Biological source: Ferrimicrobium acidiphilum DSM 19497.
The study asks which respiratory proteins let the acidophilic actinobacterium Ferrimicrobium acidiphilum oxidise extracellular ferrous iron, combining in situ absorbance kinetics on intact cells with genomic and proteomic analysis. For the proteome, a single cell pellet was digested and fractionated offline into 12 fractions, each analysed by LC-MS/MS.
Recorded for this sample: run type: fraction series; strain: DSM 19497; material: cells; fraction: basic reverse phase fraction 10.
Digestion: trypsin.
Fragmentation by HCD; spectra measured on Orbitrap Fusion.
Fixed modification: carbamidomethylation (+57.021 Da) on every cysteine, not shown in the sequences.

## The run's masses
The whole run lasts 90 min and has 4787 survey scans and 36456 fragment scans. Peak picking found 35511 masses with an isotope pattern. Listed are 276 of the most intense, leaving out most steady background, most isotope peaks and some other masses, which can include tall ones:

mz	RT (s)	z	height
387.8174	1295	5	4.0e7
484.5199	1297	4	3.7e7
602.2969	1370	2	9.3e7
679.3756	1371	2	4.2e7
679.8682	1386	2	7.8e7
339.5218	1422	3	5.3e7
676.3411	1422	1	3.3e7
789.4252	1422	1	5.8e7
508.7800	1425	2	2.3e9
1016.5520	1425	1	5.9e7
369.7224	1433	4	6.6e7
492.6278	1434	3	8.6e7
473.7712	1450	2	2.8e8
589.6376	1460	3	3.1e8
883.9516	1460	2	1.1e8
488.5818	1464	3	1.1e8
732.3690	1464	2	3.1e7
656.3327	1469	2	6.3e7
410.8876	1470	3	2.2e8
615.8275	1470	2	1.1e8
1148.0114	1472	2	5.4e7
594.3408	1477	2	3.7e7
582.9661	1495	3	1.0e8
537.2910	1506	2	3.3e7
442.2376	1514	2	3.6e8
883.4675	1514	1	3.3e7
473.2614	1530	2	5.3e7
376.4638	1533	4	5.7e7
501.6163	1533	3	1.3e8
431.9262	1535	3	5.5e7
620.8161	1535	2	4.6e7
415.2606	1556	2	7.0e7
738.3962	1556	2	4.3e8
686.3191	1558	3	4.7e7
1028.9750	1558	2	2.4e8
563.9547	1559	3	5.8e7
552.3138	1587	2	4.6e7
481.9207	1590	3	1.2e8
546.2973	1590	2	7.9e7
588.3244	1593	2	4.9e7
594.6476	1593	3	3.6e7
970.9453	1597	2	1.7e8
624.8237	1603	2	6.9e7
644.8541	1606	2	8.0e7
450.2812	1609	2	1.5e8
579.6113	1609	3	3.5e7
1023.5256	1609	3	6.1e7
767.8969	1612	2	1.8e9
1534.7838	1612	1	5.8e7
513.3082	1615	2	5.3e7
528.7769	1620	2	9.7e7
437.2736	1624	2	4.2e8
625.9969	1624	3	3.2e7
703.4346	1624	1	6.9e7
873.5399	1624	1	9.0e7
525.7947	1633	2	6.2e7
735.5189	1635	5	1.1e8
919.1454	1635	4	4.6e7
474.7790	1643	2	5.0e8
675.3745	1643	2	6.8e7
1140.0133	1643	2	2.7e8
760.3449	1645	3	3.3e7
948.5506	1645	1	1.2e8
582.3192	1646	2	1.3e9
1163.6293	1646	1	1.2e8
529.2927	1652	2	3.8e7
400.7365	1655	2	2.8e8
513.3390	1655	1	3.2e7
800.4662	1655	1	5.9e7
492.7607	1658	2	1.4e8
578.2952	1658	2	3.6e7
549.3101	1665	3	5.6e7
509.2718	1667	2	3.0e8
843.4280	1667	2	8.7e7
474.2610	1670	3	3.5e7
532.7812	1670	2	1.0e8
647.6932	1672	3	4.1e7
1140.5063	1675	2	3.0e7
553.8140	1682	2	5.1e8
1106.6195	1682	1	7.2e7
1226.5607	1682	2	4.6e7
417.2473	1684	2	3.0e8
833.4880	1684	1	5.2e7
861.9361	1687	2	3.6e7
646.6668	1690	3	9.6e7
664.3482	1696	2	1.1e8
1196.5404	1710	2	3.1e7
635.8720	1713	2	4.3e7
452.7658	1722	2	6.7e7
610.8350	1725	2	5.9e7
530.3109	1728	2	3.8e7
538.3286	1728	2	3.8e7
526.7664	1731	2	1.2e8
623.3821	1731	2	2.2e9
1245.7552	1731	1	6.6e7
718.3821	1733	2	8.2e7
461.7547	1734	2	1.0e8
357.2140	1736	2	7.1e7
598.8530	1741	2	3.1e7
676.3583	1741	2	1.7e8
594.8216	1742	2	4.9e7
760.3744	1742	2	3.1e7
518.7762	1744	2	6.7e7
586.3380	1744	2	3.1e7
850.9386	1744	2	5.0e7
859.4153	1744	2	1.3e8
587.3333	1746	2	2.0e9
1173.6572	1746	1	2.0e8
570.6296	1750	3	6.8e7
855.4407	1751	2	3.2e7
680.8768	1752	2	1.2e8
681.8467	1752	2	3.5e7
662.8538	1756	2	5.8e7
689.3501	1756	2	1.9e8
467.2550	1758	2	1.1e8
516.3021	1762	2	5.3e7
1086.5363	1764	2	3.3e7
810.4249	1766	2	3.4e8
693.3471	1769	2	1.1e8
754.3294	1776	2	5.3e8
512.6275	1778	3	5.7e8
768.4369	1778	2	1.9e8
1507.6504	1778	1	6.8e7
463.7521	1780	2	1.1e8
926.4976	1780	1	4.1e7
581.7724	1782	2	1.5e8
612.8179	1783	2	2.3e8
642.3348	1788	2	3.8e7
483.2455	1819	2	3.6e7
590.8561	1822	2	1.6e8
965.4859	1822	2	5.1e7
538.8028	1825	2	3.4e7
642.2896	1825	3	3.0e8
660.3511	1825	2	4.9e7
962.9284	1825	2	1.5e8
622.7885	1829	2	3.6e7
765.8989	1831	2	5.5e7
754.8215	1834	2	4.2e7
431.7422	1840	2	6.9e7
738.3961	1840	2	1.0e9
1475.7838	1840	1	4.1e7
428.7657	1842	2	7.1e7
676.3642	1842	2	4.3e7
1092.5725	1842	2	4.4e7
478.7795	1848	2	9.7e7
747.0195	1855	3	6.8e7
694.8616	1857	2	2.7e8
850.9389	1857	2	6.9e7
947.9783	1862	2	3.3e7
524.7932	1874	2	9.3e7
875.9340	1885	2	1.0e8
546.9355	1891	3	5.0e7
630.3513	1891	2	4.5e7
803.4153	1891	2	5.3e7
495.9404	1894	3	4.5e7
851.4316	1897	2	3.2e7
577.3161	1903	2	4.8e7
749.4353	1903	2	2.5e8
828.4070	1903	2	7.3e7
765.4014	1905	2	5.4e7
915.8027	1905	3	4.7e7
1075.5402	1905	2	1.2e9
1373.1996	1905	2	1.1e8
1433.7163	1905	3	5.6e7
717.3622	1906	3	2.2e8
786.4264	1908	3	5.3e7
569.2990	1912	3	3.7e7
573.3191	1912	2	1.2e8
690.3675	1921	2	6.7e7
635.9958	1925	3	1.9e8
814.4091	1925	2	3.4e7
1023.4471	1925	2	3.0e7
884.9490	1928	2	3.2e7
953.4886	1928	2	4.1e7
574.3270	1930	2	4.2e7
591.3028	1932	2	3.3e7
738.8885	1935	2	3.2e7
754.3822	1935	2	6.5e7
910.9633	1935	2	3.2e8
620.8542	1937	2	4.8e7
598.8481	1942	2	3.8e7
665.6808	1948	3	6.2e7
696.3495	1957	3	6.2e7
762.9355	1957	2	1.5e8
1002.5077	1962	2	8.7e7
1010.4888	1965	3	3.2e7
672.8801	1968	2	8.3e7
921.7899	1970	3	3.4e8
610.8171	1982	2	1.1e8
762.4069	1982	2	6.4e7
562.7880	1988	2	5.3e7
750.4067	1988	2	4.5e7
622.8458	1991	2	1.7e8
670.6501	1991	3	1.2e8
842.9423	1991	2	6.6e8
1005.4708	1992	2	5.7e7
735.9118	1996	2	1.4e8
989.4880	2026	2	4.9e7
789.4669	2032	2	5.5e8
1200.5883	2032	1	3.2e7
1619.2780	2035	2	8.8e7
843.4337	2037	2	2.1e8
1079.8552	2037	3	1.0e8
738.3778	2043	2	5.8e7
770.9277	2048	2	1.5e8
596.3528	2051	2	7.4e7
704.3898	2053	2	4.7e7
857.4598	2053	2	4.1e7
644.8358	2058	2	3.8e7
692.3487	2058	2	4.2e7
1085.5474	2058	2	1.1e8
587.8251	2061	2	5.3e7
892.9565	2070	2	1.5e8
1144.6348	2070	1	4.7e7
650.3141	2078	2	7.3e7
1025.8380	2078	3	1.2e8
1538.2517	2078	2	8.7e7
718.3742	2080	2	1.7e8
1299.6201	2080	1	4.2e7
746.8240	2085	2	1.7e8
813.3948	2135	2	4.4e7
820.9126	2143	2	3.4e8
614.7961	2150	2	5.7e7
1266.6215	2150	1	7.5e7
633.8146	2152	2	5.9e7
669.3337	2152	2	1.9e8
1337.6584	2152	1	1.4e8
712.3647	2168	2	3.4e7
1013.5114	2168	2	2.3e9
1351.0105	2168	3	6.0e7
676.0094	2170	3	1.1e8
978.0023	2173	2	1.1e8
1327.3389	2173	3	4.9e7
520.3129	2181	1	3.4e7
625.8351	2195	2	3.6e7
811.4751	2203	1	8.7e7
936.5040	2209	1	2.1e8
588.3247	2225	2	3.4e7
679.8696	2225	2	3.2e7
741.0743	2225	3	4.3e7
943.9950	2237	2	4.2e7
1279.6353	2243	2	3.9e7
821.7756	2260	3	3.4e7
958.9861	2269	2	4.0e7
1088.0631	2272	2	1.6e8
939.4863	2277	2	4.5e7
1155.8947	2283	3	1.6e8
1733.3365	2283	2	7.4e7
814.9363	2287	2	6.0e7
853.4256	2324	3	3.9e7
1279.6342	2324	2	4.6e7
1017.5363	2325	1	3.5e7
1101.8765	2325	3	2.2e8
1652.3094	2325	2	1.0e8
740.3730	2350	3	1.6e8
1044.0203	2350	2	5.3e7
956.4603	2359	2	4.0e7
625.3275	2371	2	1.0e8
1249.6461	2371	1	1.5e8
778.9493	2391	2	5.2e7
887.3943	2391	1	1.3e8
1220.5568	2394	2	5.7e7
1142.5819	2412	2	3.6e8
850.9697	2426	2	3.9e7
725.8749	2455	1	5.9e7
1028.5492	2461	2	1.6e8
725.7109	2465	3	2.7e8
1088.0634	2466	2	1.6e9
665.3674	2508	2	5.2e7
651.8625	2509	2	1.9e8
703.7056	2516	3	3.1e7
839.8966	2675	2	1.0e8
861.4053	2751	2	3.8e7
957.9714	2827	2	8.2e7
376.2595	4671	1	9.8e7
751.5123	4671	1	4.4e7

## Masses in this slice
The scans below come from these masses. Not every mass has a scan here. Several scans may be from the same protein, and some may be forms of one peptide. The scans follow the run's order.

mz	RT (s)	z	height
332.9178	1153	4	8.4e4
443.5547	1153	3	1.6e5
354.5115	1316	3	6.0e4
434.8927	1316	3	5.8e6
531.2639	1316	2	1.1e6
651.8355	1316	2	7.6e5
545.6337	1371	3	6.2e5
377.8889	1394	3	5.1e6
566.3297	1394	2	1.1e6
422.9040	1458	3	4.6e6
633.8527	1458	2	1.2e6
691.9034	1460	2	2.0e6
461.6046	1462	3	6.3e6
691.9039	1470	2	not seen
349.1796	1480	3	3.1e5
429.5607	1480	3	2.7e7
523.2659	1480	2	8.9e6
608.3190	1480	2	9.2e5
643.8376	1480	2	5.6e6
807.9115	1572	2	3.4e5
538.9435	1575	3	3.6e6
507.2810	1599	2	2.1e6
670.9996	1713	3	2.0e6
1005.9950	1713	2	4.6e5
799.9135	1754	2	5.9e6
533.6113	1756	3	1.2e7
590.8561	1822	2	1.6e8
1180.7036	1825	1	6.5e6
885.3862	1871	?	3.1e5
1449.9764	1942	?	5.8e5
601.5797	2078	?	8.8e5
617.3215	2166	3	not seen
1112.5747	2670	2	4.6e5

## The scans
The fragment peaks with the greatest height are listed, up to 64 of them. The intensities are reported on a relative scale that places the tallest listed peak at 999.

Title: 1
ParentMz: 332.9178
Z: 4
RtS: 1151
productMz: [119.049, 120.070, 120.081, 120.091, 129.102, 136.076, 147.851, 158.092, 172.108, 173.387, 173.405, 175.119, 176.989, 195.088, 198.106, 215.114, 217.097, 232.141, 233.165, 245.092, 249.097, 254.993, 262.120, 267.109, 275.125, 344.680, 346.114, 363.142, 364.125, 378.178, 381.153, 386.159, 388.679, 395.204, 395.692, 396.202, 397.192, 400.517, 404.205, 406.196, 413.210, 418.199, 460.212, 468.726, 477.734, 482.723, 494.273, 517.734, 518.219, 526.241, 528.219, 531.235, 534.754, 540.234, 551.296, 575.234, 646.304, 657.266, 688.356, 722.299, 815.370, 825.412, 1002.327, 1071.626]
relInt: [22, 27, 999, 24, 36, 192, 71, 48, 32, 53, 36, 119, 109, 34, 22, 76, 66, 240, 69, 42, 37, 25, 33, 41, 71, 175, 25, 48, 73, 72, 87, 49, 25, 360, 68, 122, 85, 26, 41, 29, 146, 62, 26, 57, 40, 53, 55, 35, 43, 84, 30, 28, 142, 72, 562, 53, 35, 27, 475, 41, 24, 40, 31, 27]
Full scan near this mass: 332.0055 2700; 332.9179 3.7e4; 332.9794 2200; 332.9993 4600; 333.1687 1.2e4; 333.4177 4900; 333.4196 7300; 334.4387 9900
Putative peptide: LFNQ[Deamidated]HHGVYGR [high, 85%] or LFN[Deamidated]QHHGVYGR [very low, 15%]
Peak identities for the leading candidate: y1 = 175.12, y2 = 232.14, y3 = 395.20, y3++ = 198.11, y4 = 494.27, y5 = 551.30, y6 = 688.36, y6++ = 344.68, y7 = 825.41, y7++ = 413.21, y8++ = 477.73, y9++ = 534.75, b7++ = 418.20, y1-NH3 = 158.09, y2-NH3 = 215.11, y3-NH3 = 378.18, y9-NH3++ = 526.24, a2 = 233.17, internal-HG = 195.09, internal-FN = 262.12, internal-Q[Deamidated]H = 267.11, internal-HH = 275.13, internal-NQ[Deamidated]H = 381.15, internal-FNQ[Deamidated]H = 528.22, Imm-F = 120.08, Imm-Y = 136.08

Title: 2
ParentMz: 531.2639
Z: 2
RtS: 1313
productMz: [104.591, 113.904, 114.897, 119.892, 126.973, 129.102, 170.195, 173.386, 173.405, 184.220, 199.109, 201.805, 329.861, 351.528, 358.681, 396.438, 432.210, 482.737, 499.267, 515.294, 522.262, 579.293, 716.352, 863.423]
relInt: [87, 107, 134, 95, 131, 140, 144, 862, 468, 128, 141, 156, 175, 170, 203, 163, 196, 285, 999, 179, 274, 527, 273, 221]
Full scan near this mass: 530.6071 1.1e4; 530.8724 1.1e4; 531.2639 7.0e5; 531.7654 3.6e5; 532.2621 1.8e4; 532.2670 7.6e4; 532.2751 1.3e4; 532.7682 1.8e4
Putative peptide: PTFHGTVM[Oxidation]R [very high, 99%]
Peak identities: y4 = 522.26, y5 = 579.29, y6 = 716.35, y6++ = 358.68, y7 = 863.42, y7++ = 432.21, y8++ = 482.74, b2 = 199.11, y5-CH4SO = 515.29, parent-CH4SO++ = 499.27

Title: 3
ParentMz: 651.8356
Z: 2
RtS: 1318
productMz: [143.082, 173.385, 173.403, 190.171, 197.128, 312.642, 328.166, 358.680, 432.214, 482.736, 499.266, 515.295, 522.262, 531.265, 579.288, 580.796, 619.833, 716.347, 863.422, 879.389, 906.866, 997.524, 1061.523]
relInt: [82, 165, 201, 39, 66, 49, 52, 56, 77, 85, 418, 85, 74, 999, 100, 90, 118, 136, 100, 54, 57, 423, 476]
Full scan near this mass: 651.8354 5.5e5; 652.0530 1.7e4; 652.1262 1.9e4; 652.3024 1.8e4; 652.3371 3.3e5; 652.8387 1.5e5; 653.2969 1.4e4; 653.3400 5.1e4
Against scan 2, the neutral mass is about 241.14 Da heavier. The two peak together, so the shorter may have broken off the longer in the ion source. Shared peaks include that scan's y5, y6, y6++, y7, y7++ and y8++.
Putative peptide: AAVPTFHGTVM[Oxidation]R [very high, 99%]
Peak identities: y5 = 579.29, y6 = 716.35, y6++ = 358.68, y7 = 863.42, y7++ = 432.21, y8++ = 482.74, y9 = 1061.52, y9++ = 531.27, y10++ = 580.80, b2 = 143.08, y5-CH4SO = 515.30, y9-CH4SO = 997.52, y9-CH4SO++ = 499.27, parent-CH4SO++ = 619.83, internal-VP = 197.13

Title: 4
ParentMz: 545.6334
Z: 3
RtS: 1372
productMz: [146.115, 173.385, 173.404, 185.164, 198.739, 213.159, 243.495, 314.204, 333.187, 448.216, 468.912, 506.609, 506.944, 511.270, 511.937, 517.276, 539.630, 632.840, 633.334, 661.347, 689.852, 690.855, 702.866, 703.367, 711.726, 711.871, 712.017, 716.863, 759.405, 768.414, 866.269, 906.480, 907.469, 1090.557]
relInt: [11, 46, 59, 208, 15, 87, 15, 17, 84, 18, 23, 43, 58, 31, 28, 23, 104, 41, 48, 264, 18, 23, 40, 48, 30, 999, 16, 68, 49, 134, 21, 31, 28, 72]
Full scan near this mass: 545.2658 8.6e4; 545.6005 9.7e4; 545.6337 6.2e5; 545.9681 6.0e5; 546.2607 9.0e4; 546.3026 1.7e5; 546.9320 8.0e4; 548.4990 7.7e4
Putative peptide: VLTGTTRPVYVDGTR [very high, 99%]
Peak identities: y3 = 333.19, y4 = 448.22, y8 = 906.48, y11++ = 632.84, y12++ = 661.35, y13++ = 711.87, y14++ = 768.41, b2 = 213.16, b3 = 314.20, y13-H2O++ = 702.87, y13-NH3++ = 703.37, y14-H2O++ = 759.41, a2 = 185.16, parent-H2O+++ = 539.63

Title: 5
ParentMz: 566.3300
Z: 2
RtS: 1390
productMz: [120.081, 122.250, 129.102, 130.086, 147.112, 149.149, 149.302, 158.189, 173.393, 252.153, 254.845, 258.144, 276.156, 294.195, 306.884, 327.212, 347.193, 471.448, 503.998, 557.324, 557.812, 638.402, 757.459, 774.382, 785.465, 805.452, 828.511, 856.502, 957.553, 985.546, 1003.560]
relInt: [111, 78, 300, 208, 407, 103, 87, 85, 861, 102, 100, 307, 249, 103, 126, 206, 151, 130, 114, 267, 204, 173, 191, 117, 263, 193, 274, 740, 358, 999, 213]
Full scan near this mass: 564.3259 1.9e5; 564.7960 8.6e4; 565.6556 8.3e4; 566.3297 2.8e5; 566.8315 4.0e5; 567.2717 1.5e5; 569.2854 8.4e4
Putative peptide: LGRPLTFAEK [very high, 99%]
Peak identities: y1 = 147.11, y2 = 276.16, y3 = 347.19, y7 = 805.45, b3 = 327.21, b6 = 638.40, b7 = 785.47, b8 = 856.50, b9 = 985.55, y1-H2O = 129.10, y1-NH3 = 130.09, y2-H2O = 258.14, a8 = 828.51, a9 = 957.55, parent-H2O++ = 557.32, parent-NH3++ = 557.81, Imm-F = 120.08

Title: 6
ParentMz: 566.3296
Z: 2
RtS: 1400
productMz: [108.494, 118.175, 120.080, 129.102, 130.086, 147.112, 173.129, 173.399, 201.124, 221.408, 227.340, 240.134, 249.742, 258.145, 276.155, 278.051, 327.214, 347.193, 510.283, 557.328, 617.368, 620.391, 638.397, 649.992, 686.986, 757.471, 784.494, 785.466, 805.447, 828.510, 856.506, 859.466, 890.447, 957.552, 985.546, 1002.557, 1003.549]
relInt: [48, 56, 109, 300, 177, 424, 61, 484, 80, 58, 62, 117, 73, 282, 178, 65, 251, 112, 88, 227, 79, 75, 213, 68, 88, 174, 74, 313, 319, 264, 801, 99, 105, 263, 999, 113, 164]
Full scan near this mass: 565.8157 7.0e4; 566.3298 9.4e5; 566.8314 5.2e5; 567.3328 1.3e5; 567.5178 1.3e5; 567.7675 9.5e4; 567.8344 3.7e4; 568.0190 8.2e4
The same precursor as scan 5 and at about the same time. Recurring here: scan 5's b6, b7, b8, b9, y1, y2, y3 and y7.
Putative peptide: LGRPLTFAEK [very high, 99%]
Peak identities: y1 = 147.11, y2 = 276.16, y3 = 347.19, y7 = 805.45, b3 = 327.21, b6 = 638.40, b7 = 785.47, b8 = 856.51, b9 = 985.55, y1-H2O = 129.10, y1-NH3 = 130.09, y2-H2O = 258.15, b6-H2O = 620.39, a7 = 757.47, a8 = 828.51, a9 = 957.55, parent-H2O++ = 557.33, Imm-F = 120.08

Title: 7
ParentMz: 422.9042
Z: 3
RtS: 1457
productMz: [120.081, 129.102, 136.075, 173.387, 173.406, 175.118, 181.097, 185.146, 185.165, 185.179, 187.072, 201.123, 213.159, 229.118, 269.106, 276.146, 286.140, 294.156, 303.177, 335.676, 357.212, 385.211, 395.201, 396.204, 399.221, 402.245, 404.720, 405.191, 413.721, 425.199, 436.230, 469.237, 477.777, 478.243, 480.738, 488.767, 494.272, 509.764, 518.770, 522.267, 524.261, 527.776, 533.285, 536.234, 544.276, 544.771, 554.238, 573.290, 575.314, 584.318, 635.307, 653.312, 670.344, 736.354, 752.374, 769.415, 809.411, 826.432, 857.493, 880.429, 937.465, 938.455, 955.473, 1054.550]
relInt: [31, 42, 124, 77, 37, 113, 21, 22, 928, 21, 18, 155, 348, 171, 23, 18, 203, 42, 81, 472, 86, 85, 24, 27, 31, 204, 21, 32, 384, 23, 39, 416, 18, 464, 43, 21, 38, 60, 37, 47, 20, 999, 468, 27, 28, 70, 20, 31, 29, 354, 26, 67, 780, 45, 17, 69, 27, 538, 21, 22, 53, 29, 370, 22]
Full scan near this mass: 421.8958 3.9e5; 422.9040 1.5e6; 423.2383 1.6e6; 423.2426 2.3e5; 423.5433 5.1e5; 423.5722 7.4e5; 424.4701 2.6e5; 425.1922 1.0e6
Putative peptide: VLVEGVHMVQR [very high, 99%]
Peak identities: y1 = 175.12, y2 = 303.18, y3 = 402.25, y4 = 533.29, y5 = 670.34, y5++ = 335.68, y6 = 769.42, y6++ = 385.21, y7 = 826.43, y7++ = 413.72, y8 = 955.47, y8++ = 478.24, y9 = 1054.55, y9++ = 527.78, y10++ = 584.32, b2 = 213.16, y5-NH3 = 653.31, y7-NH3 = 809.41, y8-H2O = 937.47, y8-NH3 = 938.46, y8-H2O++ = 469.24, y9-H2O++ = 518.77, y10-H2O++ = 575.31, a2 = 185.17, internal-EG = 187.07, internal-VE-CO = 201.12, internal-VE = 229.12, internal-HM = 269.11, internal-VEG = 286.14, internal-GVH = 294.16, internal-LVEG = 399.22, internal-GVHM = 425.20

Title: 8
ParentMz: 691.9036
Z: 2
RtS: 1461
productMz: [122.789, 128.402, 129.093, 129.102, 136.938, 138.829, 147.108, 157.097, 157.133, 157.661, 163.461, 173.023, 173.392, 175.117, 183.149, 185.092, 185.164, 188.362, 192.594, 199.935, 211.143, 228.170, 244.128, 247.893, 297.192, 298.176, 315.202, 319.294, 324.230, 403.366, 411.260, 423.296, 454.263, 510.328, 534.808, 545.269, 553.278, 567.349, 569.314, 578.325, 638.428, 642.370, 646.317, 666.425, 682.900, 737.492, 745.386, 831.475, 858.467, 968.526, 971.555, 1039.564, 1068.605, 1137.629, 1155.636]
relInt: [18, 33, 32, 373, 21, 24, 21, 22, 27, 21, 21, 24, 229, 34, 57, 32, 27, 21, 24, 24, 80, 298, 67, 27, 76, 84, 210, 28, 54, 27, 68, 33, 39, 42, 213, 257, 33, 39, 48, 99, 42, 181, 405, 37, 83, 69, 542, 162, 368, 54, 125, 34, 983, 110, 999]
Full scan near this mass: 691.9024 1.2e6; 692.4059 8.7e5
Putative peptide: VKSPLLVTPGSER [very high, 99%]
Peak identities: y1 = 175.12, y5 = 545.27, y6 = 646.32, y7 = 745.39, y8 = 858.47, y9 = 971.56, y10 = 1068.61, y10++ = 534.81, y11 = 1155.64, y11++ = 578.33, y12++ = 642.37, b2 = 228.17, b3 = 315.20, b6 = 638.43, b7 = 737.49, y11-H2O = 1137.63, y11-H2O++ = 569.31, b2-NH3 = 211.14, b3-H2O = 297.19, b3-NH3 = 298.18, b8-NH3++ = 411.26, parent-H2O++ = 682.90, internal-SP-CO = 157.10, internal-SP = 185.09, internal-PLL = 324.23, internal-PLLV = 423.30

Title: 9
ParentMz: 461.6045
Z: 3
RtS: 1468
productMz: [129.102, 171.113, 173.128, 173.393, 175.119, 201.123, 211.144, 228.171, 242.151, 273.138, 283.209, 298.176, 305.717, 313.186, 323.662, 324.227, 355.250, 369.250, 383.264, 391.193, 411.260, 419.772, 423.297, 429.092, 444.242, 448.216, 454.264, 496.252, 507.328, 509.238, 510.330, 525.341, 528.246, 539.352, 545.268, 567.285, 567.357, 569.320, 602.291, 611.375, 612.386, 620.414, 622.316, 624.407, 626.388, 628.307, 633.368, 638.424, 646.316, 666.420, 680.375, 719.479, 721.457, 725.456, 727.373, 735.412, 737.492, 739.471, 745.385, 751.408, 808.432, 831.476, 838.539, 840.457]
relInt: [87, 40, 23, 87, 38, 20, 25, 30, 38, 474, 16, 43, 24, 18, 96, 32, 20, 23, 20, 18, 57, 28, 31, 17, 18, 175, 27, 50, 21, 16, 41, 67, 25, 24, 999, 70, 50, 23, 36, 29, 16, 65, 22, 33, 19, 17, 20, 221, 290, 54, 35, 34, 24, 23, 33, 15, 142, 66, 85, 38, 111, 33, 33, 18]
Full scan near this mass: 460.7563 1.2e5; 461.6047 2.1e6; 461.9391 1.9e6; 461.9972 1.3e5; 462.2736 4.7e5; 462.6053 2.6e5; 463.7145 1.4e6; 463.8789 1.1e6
Same neutral mass as scan 8, at another charge and at about the same time. The peaks in common include scan 8's b2, b6, b7, y1, y5, y6 and y7.
Putative peptide: VKSPLLVTPGSER [very high, 99%]
Peak identities: y1 = 175.12, y3 = 391.19, y4 = 448.22, y5 = 545.27, y5++ = 273.14, y6 = 646.32, y6++ = 323.66, y7 = 745.39, b2 = 228.17, b5 = 525.34, b6 = 638.42, b7 = 737.49, b7++ = 369.25, b8 = 838.54, b8++ = 419.77, y5-NH3 = 528.25, y6-H2O = 628.31, y7-H2O = 727.37, y8-H2O = 840.46, y11-H2O++ = 569.32, y12-H2O++ = 633.37, b2-NH3 = 211.14, b3-NH3 = 298.18, b5-H2O = 507.33, b6-H2O = 620.41, b7-H2O = 719.48, b8-NH3++ = 411.26, internal-VT-CO = 173.13, internal-VT = 201.12, internal-KSP = 313.19, internal-PLL = 324.23, internal-PLLV = 423.30

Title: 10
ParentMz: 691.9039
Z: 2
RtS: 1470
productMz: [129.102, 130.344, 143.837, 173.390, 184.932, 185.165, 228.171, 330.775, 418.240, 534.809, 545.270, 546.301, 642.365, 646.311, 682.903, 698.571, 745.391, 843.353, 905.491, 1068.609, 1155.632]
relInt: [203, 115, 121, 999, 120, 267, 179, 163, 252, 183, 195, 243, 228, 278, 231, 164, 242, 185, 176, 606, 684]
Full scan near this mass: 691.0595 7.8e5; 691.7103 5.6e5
Same precursor as scan 8 and at about the same time. The peaks in common include scan 8's b2, y5, y6, y7, y10, y10++, y11 and y12++.
Putative peptide: VKSPLLVTPGSER [very high, 99%]
Peak identities: y5 = 545.27, y6 = 646.31, y7 = 745.39, y10 = 1068.61, y10++ = 534.81, y11 = 1155.63, y12++ = 642.37, b2 = 228.17, parent-H2O++ = 682.90

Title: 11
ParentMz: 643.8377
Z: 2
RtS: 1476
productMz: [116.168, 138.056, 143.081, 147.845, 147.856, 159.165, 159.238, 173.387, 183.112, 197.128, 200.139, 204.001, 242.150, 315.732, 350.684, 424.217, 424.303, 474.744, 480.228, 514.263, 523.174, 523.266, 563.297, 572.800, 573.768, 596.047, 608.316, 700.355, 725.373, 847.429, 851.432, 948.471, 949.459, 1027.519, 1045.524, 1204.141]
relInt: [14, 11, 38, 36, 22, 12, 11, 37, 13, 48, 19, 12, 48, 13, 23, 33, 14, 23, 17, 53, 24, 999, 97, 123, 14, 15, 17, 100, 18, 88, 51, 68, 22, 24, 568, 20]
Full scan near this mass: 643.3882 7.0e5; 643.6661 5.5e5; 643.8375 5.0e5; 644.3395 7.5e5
Against scan 3, the neutral mass is about 16.00 Da lighter. Shared peaks include that scan's b2. Shifted by that mass, divided by the ion's charge: scan 3's y5 to 563.30, y6 to 700.36, y6++ to 350.68, y7 to 847.43, y7++ to 424.22.
Putative peptide: AAVPTFHGTVMR [very high, 99%]
Peak identities: y5 = 563.30, y6 = 700.36, y6++ = 350.68, y7 = 847.43, y7++ = 424.22, y8 = 948.47, y8++ = 474.74, y9 = 1045.52, y9++ = 523.27, y10++ = 572.80, y11++ = 608.32, b2 = 143.08, b3 = 242.15, y9-H2O = 1027.52, y9-H2O++ = 514.26, internal-VP = 197.13

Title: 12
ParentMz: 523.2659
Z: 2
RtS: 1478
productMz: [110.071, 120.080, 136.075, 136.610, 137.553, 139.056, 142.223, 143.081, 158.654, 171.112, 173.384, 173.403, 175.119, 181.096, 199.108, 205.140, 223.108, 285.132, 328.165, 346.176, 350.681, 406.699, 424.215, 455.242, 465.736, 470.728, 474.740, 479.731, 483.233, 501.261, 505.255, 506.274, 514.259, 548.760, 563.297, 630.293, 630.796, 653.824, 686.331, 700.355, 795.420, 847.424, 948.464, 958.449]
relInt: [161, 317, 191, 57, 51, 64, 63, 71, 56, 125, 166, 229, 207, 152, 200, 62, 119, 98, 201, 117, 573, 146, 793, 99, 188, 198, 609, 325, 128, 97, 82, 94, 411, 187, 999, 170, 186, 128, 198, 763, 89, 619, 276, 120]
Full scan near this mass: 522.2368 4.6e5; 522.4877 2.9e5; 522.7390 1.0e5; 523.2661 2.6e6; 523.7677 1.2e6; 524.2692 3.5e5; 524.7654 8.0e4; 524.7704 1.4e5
Relative to scan 2, this peptide measures about 16.00 Da lighter. Recurring here: that scan's b2. Moved by the same mass, divided by the ion's charge: scan 2's y4 to 506.27, y5 to 563.30, y6 to 700.36, y6++ to 350.68, y7 to 847.42.
Putative peptide: PTFHGTVMR [very high, 99%]
Peak identities: y1 = 175.12, y4 = 506.27, y5 = 563.30, y6 = 700.36, y6++ = 350.68, y7 = 847.42, y7++ = 424.22, y8 = 948.46, y8++ = 474.74, b2 = 199.11, b3 = 346.18, b4 = 483.23, y8-H2O++ = 465.74, b2-H2O = 181.10, b3-H2O = 328.17, a2 = 171.11, a4 = 455.24, parent-H2O++ = 514.26, internal-FH = 285.13, Imm-H = 110.07, Imm-F = 120.08

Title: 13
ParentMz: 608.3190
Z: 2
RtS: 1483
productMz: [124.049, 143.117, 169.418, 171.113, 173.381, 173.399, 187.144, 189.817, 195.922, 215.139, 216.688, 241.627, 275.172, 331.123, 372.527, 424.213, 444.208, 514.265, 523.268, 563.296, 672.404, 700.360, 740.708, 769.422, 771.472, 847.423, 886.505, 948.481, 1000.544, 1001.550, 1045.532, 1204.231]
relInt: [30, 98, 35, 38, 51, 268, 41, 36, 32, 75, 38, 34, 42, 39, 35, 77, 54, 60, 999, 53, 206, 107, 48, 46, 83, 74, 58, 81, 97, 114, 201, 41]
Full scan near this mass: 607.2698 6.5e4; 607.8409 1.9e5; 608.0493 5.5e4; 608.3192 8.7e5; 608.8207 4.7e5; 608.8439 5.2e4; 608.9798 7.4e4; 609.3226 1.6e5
Compared with scan 11, this peptide measures about 71.04 Da lighter. The two peak together, so the shorter may have broken off the longer in the ion source. The peaks in common include scan 11's y5, y6, y7, y7++, y8, y9 and y9++. Moved by the same mass: that scan's b3 to 171.11 (b2 here).
Putative peptide: AVPTFHGTVMR [very high, 99%]
Peak identities: y5 = 563.30, y6 = 700.36, y7 = 847.42, y7++ = 424.21, y8 = 948.48, y9 = 1045.53, y9++ = 523.27, b2 = 171.11, y9-H2O++ = 514.27, a2 = 143.12

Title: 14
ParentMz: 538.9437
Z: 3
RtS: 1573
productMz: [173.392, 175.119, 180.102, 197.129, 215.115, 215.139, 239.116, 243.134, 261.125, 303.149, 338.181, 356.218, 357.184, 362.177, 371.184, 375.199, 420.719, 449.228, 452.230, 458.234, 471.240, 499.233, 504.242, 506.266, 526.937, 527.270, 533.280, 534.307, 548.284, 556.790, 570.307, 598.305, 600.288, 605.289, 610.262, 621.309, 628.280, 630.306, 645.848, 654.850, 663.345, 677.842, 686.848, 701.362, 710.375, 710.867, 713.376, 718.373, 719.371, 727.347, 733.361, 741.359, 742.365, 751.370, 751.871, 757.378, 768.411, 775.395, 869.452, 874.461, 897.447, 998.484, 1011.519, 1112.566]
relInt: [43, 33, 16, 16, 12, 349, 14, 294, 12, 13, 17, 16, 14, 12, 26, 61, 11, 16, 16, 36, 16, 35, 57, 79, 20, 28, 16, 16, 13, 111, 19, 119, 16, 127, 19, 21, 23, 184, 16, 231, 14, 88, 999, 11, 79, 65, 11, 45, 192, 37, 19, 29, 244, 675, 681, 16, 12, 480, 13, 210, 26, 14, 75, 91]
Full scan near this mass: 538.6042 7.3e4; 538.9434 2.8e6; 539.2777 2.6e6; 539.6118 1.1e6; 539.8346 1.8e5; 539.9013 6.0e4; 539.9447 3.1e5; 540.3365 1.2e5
Putative peptide: IELM[Oxidation]THVGLTEAER [very high, 99%]
Peak identities: y1 = 175.12, y3 = 375.20, y4 = 504.24, y5 = 605.29, y5++ = 303.15, y6 = 718.37, y7 = 775.40, y8 = 874.46, y9 = 1011.52, y9++ = 506.27, y10 = 1112.57, y10++ = 556.79, y11++ = 630.31, y12++ = 686.85, y12+++ = 458.23, y13++ = 751.37, b2 = 243.13, b3 = 356.22, b6 = 741.36, b6++ = 371.18, b7++ = 420.72, b8 = 897.45, b8++ = 449.23, y3-H2O = 357.18, y7-H2O = 757.38, y11-CH4SO++ = 598.31, y12-CH4SO++ = 654.85, y12-H2O++ = 677.84, y13-CH4SO++ = 719.37, y13-H2O++ = 742.37, b6-H2O++ = 362.18, a2 = 215.14, a8 = 869.45, internal-TH = 239.12, internal-LM[Oxidation] = 261.13, internal-THV = 338.18, internal-LM[Oxidation]TH = 499.23, y13++ iso1 = 751.87

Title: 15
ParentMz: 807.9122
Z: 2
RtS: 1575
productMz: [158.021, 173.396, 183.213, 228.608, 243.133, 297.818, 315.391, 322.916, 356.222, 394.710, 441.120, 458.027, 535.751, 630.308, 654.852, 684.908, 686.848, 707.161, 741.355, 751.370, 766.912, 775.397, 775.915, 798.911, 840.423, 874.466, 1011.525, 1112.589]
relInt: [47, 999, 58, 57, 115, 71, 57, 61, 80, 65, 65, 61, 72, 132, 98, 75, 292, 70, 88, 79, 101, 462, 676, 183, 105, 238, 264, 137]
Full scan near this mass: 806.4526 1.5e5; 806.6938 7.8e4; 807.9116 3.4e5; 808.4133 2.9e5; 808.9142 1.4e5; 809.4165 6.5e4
Same neutral mass as scan 14, in a different charge state and at about the same time. Shared peaks include that scan's b6, y7, y8, y9, y10, y11++, y12++ and y13++.
Putative peptide: IELM[Oxidation]THVGLTEAER [very high, 99%]
Peak identities: y7 = 775.40, y8 = 874.47, y9 = 1011.53, y10 = 1112.59, y11++ = 630.31, y12++ = 686.85, y13++ = 751.37, b2 = 243.13, b3 = 356.22, b6 = 741.36, b7 = 840.42, y12-CH4SO++ = 654.85, parent-CH4SO++ = 775.92, parent-H2O++ = 798.91

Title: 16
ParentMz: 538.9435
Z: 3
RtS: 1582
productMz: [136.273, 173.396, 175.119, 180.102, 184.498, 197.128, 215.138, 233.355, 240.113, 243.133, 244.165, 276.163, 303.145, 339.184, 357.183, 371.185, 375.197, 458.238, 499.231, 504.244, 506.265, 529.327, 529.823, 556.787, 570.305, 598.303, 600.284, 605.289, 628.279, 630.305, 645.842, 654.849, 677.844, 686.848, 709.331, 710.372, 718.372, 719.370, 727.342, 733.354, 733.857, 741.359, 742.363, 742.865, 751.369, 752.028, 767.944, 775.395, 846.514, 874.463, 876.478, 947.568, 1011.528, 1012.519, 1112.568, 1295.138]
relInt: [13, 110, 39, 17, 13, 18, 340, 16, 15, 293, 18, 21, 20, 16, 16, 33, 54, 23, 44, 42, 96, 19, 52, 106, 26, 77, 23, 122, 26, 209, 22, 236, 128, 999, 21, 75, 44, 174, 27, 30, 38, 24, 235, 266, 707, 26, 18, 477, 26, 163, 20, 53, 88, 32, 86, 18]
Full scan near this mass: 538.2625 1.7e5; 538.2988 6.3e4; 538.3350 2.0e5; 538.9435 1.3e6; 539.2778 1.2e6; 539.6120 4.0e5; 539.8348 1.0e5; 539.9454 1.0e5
The same precursor as scan 14 and at about the same time. Shared peaks include scan 14's y8, y9, y9++, y10, y10++, y11++, y12++ and y13++.
Putative peptide: IELM[Oxidation]THVGLTEAER [very high, 99%]
Peak identities: y1 = 175.12, y3 = 375.20, y4 = 504.24, y5 = 605.29, y5++ = 303.15, y6 = 718.37, y7 = 775.40, y8 = 874.46, y9 = 1011.53, y9++ = 506.27, y10 = 1112.57, y10++ = 556.79, y11++ = 630.31, y12++ = 686.85, y13++ = 751.37, b2 = 243.13, b6 = 741.36, b6++ = 371.19, y11-CH4SO++ = 598.30, y12-CH4SO++ = 654.85, y12-H2O++ = 677.84, y13-CH4SO++ = 719.37, y13-H2O++ = 742.36, a2 = 215.14, internal-LM[Oxidation]TH = 499.23, y13-H2O++ iso1 = 742.87

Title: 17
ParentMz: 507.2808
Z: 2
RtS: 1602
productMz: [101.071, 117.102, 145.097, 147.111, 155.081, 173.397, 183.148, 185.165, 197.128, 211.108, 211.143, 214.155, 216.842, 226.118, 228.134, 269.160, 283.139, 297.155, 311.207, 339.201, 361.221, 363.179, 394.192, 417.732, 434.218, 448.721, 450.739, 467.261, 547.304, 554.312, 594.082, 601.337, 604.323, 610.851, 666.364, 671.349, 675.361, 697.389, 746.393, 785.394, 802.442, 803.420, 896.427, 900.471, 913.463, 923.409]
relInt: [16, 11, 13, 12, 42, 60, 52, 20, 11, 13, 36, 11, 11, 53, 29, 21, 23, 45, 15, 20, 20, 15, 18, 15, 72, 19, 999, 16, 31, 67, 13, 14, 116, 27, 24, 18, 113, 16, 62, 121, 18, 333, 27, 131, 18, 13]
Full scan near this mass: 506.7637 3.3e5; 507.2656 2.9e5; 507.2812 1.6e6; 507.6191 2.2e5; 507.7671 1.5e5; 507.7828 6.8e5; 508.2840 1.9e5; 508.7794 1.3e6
Putative peptide: IPGAAGIAGMR [very high, 99%]
Peak identities: y3 = 363.18, y4 = 434.22, y5 = 547.30, y6 = 604.32, y7 = 675.36, y8 = 746.39, y9 = 803.42, y10 = 900.47, y10++ = 450.74, b2 = 211.14, b4 = 339.20, b6 = 467.26, a2 = 183.15, a4 = 311.21, internal-PG = 155.08, internal-PGA = 226.12, internal-PGAA = 297.16

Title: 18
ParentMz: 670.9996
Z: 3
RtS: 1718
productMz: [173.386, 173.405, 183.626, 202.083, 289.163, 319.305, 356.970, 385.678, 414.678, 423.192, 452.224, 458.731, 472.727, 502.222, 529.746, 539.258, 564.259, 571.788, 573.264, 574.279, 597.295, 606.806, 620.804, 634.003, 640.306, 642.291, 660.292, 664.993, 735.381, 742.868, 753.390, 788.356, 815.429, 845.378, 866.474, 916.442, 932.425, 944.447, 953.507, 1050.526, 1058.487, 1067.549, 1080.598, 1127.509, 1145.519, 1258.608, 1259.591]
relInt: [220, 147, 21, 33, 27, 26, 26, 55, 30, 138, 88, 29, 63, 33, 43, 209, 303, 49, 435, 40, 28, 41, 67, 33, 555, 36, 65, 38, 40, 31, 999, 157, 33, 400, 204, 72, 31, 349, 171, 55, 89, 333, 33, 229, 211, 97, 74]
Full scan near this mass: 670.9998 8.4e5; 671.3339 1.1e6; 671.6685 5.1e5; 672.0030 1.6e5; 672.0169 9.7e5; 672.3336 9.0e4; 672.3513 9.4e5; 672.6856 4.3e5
Putative peptide: RTDEASQGVNSILTSYNR [very high, 99%]
Peak identities: y2 = 289.16, y3 = 452.22, y4 = 539.26, y5 = 640.31, y6 = 753.39, y7 = 866.47, y8 = 953.51, y9 = 1067.55, b4 = 502.22, b5 = 573.26, b6 = 660.29, b7 = 788.36, b8 = 845.38, b8++ = 423.19, b9 = 944.45, b9++ = 472.73, b10 = 1058.49, b10++ = 529.75, b11 = 1145.52, b12 = 1258.61, y6-H2O = 735.38, y9-NH3 = 1050.53, b6-H2O = 642.29, b7-H2O++ = 385.68, b8-NH3++ = 414.68, b11-H2O = 1127.51, b11-H2O++ = 564.26, b12-H2O++ = 620.80, parent-H2O+++ = 664.99, internal-NS = 202.08

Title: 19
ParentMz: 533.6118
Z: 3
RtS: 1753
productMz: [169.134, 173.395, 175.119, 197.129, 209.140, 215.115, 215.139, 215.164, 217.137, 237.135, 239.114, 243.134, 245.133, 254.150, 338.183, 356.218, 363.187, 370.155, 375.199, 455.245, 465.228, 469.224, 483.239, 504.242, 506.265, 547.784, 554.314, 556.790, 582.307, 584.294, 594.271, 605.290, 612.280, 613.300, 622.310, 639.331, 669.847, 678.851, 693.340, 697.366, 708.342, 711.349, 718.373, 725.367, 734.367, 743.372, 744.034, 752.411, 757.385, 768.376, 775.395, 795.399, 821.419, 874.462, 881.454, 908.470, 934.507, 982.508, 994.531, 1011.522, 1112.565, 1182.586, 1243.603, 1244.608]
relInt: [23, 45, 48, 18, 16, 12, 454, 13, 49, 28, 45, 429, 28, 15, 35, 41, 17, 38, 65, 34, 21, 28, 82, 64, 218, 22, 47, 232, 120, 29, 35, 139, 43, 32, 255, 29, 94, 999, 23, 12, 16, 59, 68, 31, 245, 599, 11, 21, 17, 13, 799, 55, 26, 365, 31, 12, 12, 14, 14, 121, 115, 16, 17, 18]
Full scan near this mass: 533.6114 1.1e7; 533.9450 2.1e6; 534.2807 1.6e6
Against scan 16, the neutral mass is about 16.00 Da lighter. Shared peaks include scan 16's y5, y6, y7, y8, y9, y9++, y10 and y10++. Shifted by that mass, divided by the ion's charge: scan 16's b6 to 725.37, b6++ to 363.19, y11++ to 622.31, y12++ to 678.85, y13++ to 743.37.
Putative peptide: IELMTHVGLTEAER [very high, 99%]
Peak identities: y1 = 175.12, y3 = 375.20, y4 = 504.24, y5 = 605.29, y6 = 718.37, y7 = 775.40, y8 = 874.46, y9 = 1011.52, y9++ = 506.27, y10 = 1112.57, y10++ = 556.79, y11 = 1243.60, y11++ = 622.31, y12++ = 678.85, y13++ = 743.37, b2 = 243.13, b3 = 356.22, b6 = 725.37, b6++ = 363.19, b8 = 881.45, b9 = 994.53, y7-H2O = 757.39, y10-H2O++ = 547.78, y11-H2O++ = 613.30, y12-H2O++ = 669.85, y13-H2O++ = 734.37, b12-H2O++ = 639.33, a2 = 215.14, a6 = 697.37, internal-HV-CO = 209.14, internal-LM-CO = 217.14, internal-HV = 237.14, internal-TH = 239.11, internal-LM = 245.13, internal-THV = 338.18, internal-MTH = 370.16, internal-MTHV = 469.22, internal-LMTH = 483.24, y11 iso1 = 1244.61

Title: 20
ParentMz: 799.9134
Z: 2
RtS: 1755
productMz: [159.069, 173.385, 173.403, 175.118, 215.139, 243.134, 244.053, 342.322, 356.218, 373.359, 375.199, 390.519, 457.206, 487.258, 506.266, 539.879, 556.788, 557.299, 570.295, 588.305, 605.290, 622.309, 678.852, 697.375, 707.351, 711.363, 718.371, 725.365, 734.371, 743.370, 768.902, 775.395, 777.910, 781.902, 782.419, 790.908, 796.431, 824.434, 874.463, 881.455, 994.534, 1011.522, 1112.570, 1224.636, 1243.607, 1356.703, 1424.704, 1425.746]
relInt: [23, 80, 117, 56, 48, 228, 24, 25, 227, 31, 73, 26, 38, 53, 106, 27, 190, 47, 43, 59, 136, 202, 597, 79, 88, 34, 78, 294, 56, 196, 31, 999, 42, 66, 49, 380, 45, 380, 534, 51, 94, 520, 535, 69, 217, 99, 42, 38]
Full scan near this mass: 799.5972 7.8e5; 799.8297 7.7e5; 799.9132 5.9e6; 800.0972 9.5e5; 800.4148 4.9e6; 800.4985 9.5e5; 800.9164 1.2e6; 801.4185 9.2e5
Same neutral mass as scan 19, at another charge and at about the same time. Shared peaks include that scan's y9, y9++, y10, y10++, y11, y11++, y12++ and y13++.
Putative peptide: IELMTHVGLTEAER [very high, 99%]
Peak identities: y1 = 175.12, y3 = 375.20, y5 = 605.29, y6 = 718.37, y7 = 775.40, y8 = 874.46, y9 = 1011.52, y9++ = 506.27, y10 = 1112.57, y10++ = 556.79, y11 = 1243.61, y11++ = 622.31, y12 = 1356.70, y12++ = 678.85, y13++ = 743.37, b2 = 243.13, b3 = 356.22, b4 = 487.26, b5 = 588.31, b6 = 725.37, b7 = 824.43, b8 = 881.46, b9 = 994.53, b11 = 1224.64, b13 = 1424.70, y13-H2O++ = 734.37, b5-H2O = 570.30, b6-H2O = 707.35, a2 = 215.14, a6 = 697.38, parent-H2O++ = 790.91

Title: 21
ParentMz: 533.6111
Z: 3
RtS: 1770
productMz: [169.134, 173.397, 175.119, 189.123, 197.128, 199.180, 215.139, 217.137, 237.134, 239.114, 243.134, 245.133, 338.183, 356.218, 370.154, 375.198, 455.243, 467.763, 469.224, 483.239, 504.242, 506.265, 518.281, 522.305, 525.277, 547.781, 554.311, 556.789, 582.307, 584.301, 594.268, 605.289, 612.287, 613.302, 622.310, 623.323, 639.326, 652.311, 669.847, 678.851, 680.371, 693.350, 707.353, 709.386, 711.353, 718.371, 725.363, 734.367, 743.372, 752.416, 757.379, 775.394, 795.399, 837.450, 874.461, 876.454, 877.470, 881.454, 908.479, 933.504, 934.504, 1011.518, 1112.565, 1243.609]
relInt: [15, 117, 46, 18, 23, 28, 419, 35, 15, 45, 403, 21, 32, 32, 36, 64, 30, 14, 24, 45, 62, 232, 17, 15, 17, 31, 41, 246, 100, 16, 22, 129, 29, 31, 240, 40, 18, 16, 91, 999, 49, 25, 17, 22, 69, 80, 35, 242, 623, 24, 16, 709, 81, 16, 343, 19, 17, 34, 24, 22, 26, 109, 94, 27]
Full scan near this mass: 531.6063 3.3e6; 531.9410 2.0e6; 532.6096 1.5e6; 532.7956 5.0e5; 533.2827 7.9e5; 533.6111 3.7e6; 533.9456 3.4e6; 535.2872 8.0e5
The same neutral mass as scan 20, in a different charge state and at about the same time. The peaks in common include scan 20's y9, y9++, y10, y10++, y11, y11++, y12++ and y13++.
Putative peptide: IELMTHVGLTEAER [very high, 99%]
Peak identities: y1 = 175.12, y3 = 375.20, y4 = 504.24, y5 = 605.29, y6 = 718.37, y7 = 775.39, y8 = 874.46, y9 = 1011.52, y9++ = 506.27, y10 = 1112.57, y10++ = 556.79, y11 = 1243.61, y11++ = 622.31, y12++ = 678.85, y13++ = 743.37, b2 = 243.13, b3 = 356.22, b6 = 725.36, b8 = 881.45, y7-H2O = 757.38, y10-H2O++ = 547.78, y11-H2O++ = 613.30, y12-H2O++ = 669.85, y13-H2O++ = 734.37, b6-H2O = 707.35, b12-H2O++ = 639.33, a2 = 215.14, internal-LM-CO = 217.14, internal-HV = 237.13, internal-TH = 239.11, internal-LM = 245.13, internal-THV = 338.18, internal-MTH = 370.15, internal-MTHV = 469.22, internal-LMTH = 483.24

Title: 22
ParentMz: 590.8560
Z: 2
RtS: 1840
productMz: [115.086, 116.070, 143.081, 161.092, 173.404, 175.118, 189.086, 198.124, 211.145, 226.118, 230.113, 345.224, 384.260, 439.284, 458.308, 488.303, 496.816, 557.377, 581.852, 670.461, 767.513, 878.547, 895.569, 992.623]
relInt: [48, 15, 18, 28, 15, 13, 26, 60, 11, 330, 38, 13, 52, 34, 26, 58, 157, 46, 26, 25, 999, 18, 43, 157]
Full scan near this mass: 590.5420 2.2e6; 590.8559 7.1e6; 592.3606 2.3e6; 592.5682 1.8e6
Putative peptide: STPQPIVIGIR [very high, 99%]
Peak identities: y1 = 175.12, y3 = 345.22, y4 = 458.31, y5 = 557.38, y6 = 670.46, y7 = 767.51, y7++ = 384.26, y8 = 895.57, y9 = 992.62, y9++ = 496.82, b2 = 189.09, y8-NH3 = 878.55, y9-NH3++ = 488.30, a2 = 161.09, parent-H2O++ = 581.85, internal-PQ-CO = 198.12, internal-PI = 211.15, internal-PQ = 226.12

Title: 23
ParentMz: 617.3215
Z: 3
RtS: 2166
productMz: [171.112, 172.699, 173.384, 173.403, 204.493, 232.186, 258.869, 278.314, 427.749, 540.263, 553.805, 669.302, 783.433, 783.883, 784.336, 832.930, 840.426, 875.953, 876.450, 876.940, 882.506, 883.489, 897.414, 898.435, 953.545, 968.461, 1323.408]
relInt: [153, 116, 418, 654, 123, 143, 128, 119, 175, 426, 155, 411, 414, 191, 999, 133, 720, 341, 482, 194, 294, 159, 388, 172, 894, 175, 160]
Putative peptide: VAIDRLDVALDEYAMR [very high, 99%]
Peak identities: y4 = 540.26, y5 = 669.30, y6 = 784.34, y7 = 897.41, y8 = 968.46, y13++ = 783.88, y14++ = 840.43, y15++ = 875.95, b2 = 171.11, b7 = 783.43, b8 = 882.51, b9 = 953.55, y15++ iso1 = 876.45

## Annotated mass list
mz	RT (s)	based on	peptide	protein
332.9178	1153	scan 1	LFNQ[Deamidated]HHGVYGR (site uncertain)	Leucine-binding protein domain-containing protein (A0A0D8FY18)
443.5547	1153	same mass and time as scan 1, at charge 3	LFNQ[Deamidated]HHGVYGR (site uncertain)	Leucine-binding protein domain-containing protein (A0A0D8FY18)
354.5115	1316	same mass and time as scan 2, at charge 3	PTFHGTVM[Oxidation]R	Leucine-binding protein domain-containing protein (A0A0D8FY18)
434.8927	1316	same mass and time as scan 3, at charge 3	AAVPTFHGTVM[Oxidation]R	Leucine-binding protein domain-containing protein (A0A0D8FY18)
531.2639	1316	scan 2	PTFHGTVM[Oxidation]R	Leucine-binding protein domain-containing protein (A0A0D8FY18)
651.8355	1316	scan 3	AAVPTFHGTVM[Oxidation]R	Leucine-binding protein domain-containing protein (A0A0D8FY18)
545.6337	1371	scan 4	VLTGTTRPVYVDGTR	Leucine-binding protein domain-containing protein (A0A0D8FY18)
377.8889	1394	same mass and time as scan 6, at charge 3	LGRPLTFAEK	acoA3
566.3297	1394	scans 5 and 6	LGRPLTFAEK	acoA3
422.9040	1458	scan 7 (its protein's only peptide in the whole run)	VLVEGVHMVQR	rplX (rests on one peptide)
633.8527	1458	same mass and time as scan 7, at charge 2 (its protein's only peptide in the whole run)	VLVEGVHMVQR	rplX (rests on one peptide)
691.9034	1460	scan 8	VKSPLLVTPGSER	acoA3
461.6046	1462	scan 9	VKSPLLVTPGSER	acoA3
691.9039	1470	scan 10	VKSPLLVTPGSER	acoA3
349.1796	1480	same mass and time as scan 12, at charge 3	PTFHGTVMR	Leucine-binding protein domain-containing protein (A0A0D8FY18)
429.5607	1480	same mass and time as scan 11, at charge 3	AAVPTFHGTVMR	Leucine-binding protein domain-containing protein (A0A0D8FY18)
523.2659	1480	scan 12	PTFHGTVMR	Leucine-binding protein domain-containing protein (A0A0D8FY18)
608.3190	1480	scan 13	AVPTFHGTVMR	Leucine-binding protein domain-containing protein (A0A0D8FY18)
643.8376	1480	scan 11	AAVPTFHGTVMR	Leucine-binding protein domain-containing protein (A0A0D8FY18)
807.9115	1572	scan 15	IELM[Oxidation]THVGLTEAER	folB
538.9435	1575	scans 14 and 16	IELM[Oxidation]THVGLTEAER	folB
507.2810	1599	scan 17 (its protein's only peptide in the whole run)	IPGAAGIAGMR	yghB2 (rests on one peptide)
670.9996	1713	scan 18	RTDEASQGVNSILTSYNR	acoA3
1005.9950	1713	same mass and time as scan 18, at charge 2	RTDEASQGVNSILTSYNR	acoA3
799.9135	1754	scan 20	IELMTHVGLTEAER	folB
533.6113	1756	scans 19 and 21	IELMTHVGLTEAER	folB
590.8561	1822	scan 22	STPQPIVIGIR	folB
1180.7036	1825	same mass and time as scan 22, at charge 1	STPQPIVIGIR	folB
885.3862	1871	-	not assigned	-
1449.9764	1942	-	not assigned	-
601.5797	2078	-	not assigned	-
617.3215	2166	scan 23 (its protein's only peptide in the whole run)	VAIDRLDVALDEYAMR	NrtR DNA-binding winged helix domain-containing protein (A0A0D8FYW9) (rests on one peptide)
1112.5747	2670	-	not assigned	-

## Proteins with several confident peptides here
- Scans 1, 2, 3, 4, 11, 12 and 13: 5 peptides of Leucine-binding protein domain-containing protein (FEAC_01550, A0A0D8FY18). These scans cover residues 73-83, 263-274 and 364-378 of its 392 residues.
- Scans 5, 6, 8, 9, 10 and 18: 3 peptides of aconitate hydratase (acoA3, A0A0D8FRU2). These scans cover residues 31-40, 388-400 and 435-452 of its 753 residues.
- Scans 14, 15, 16, 19, 20, 21 and 22: 2 peptides of Putative dihydroneopterin aldolase (folB, A0A0D8FUL9). These scans cover residues 10-34 of its 129 residues.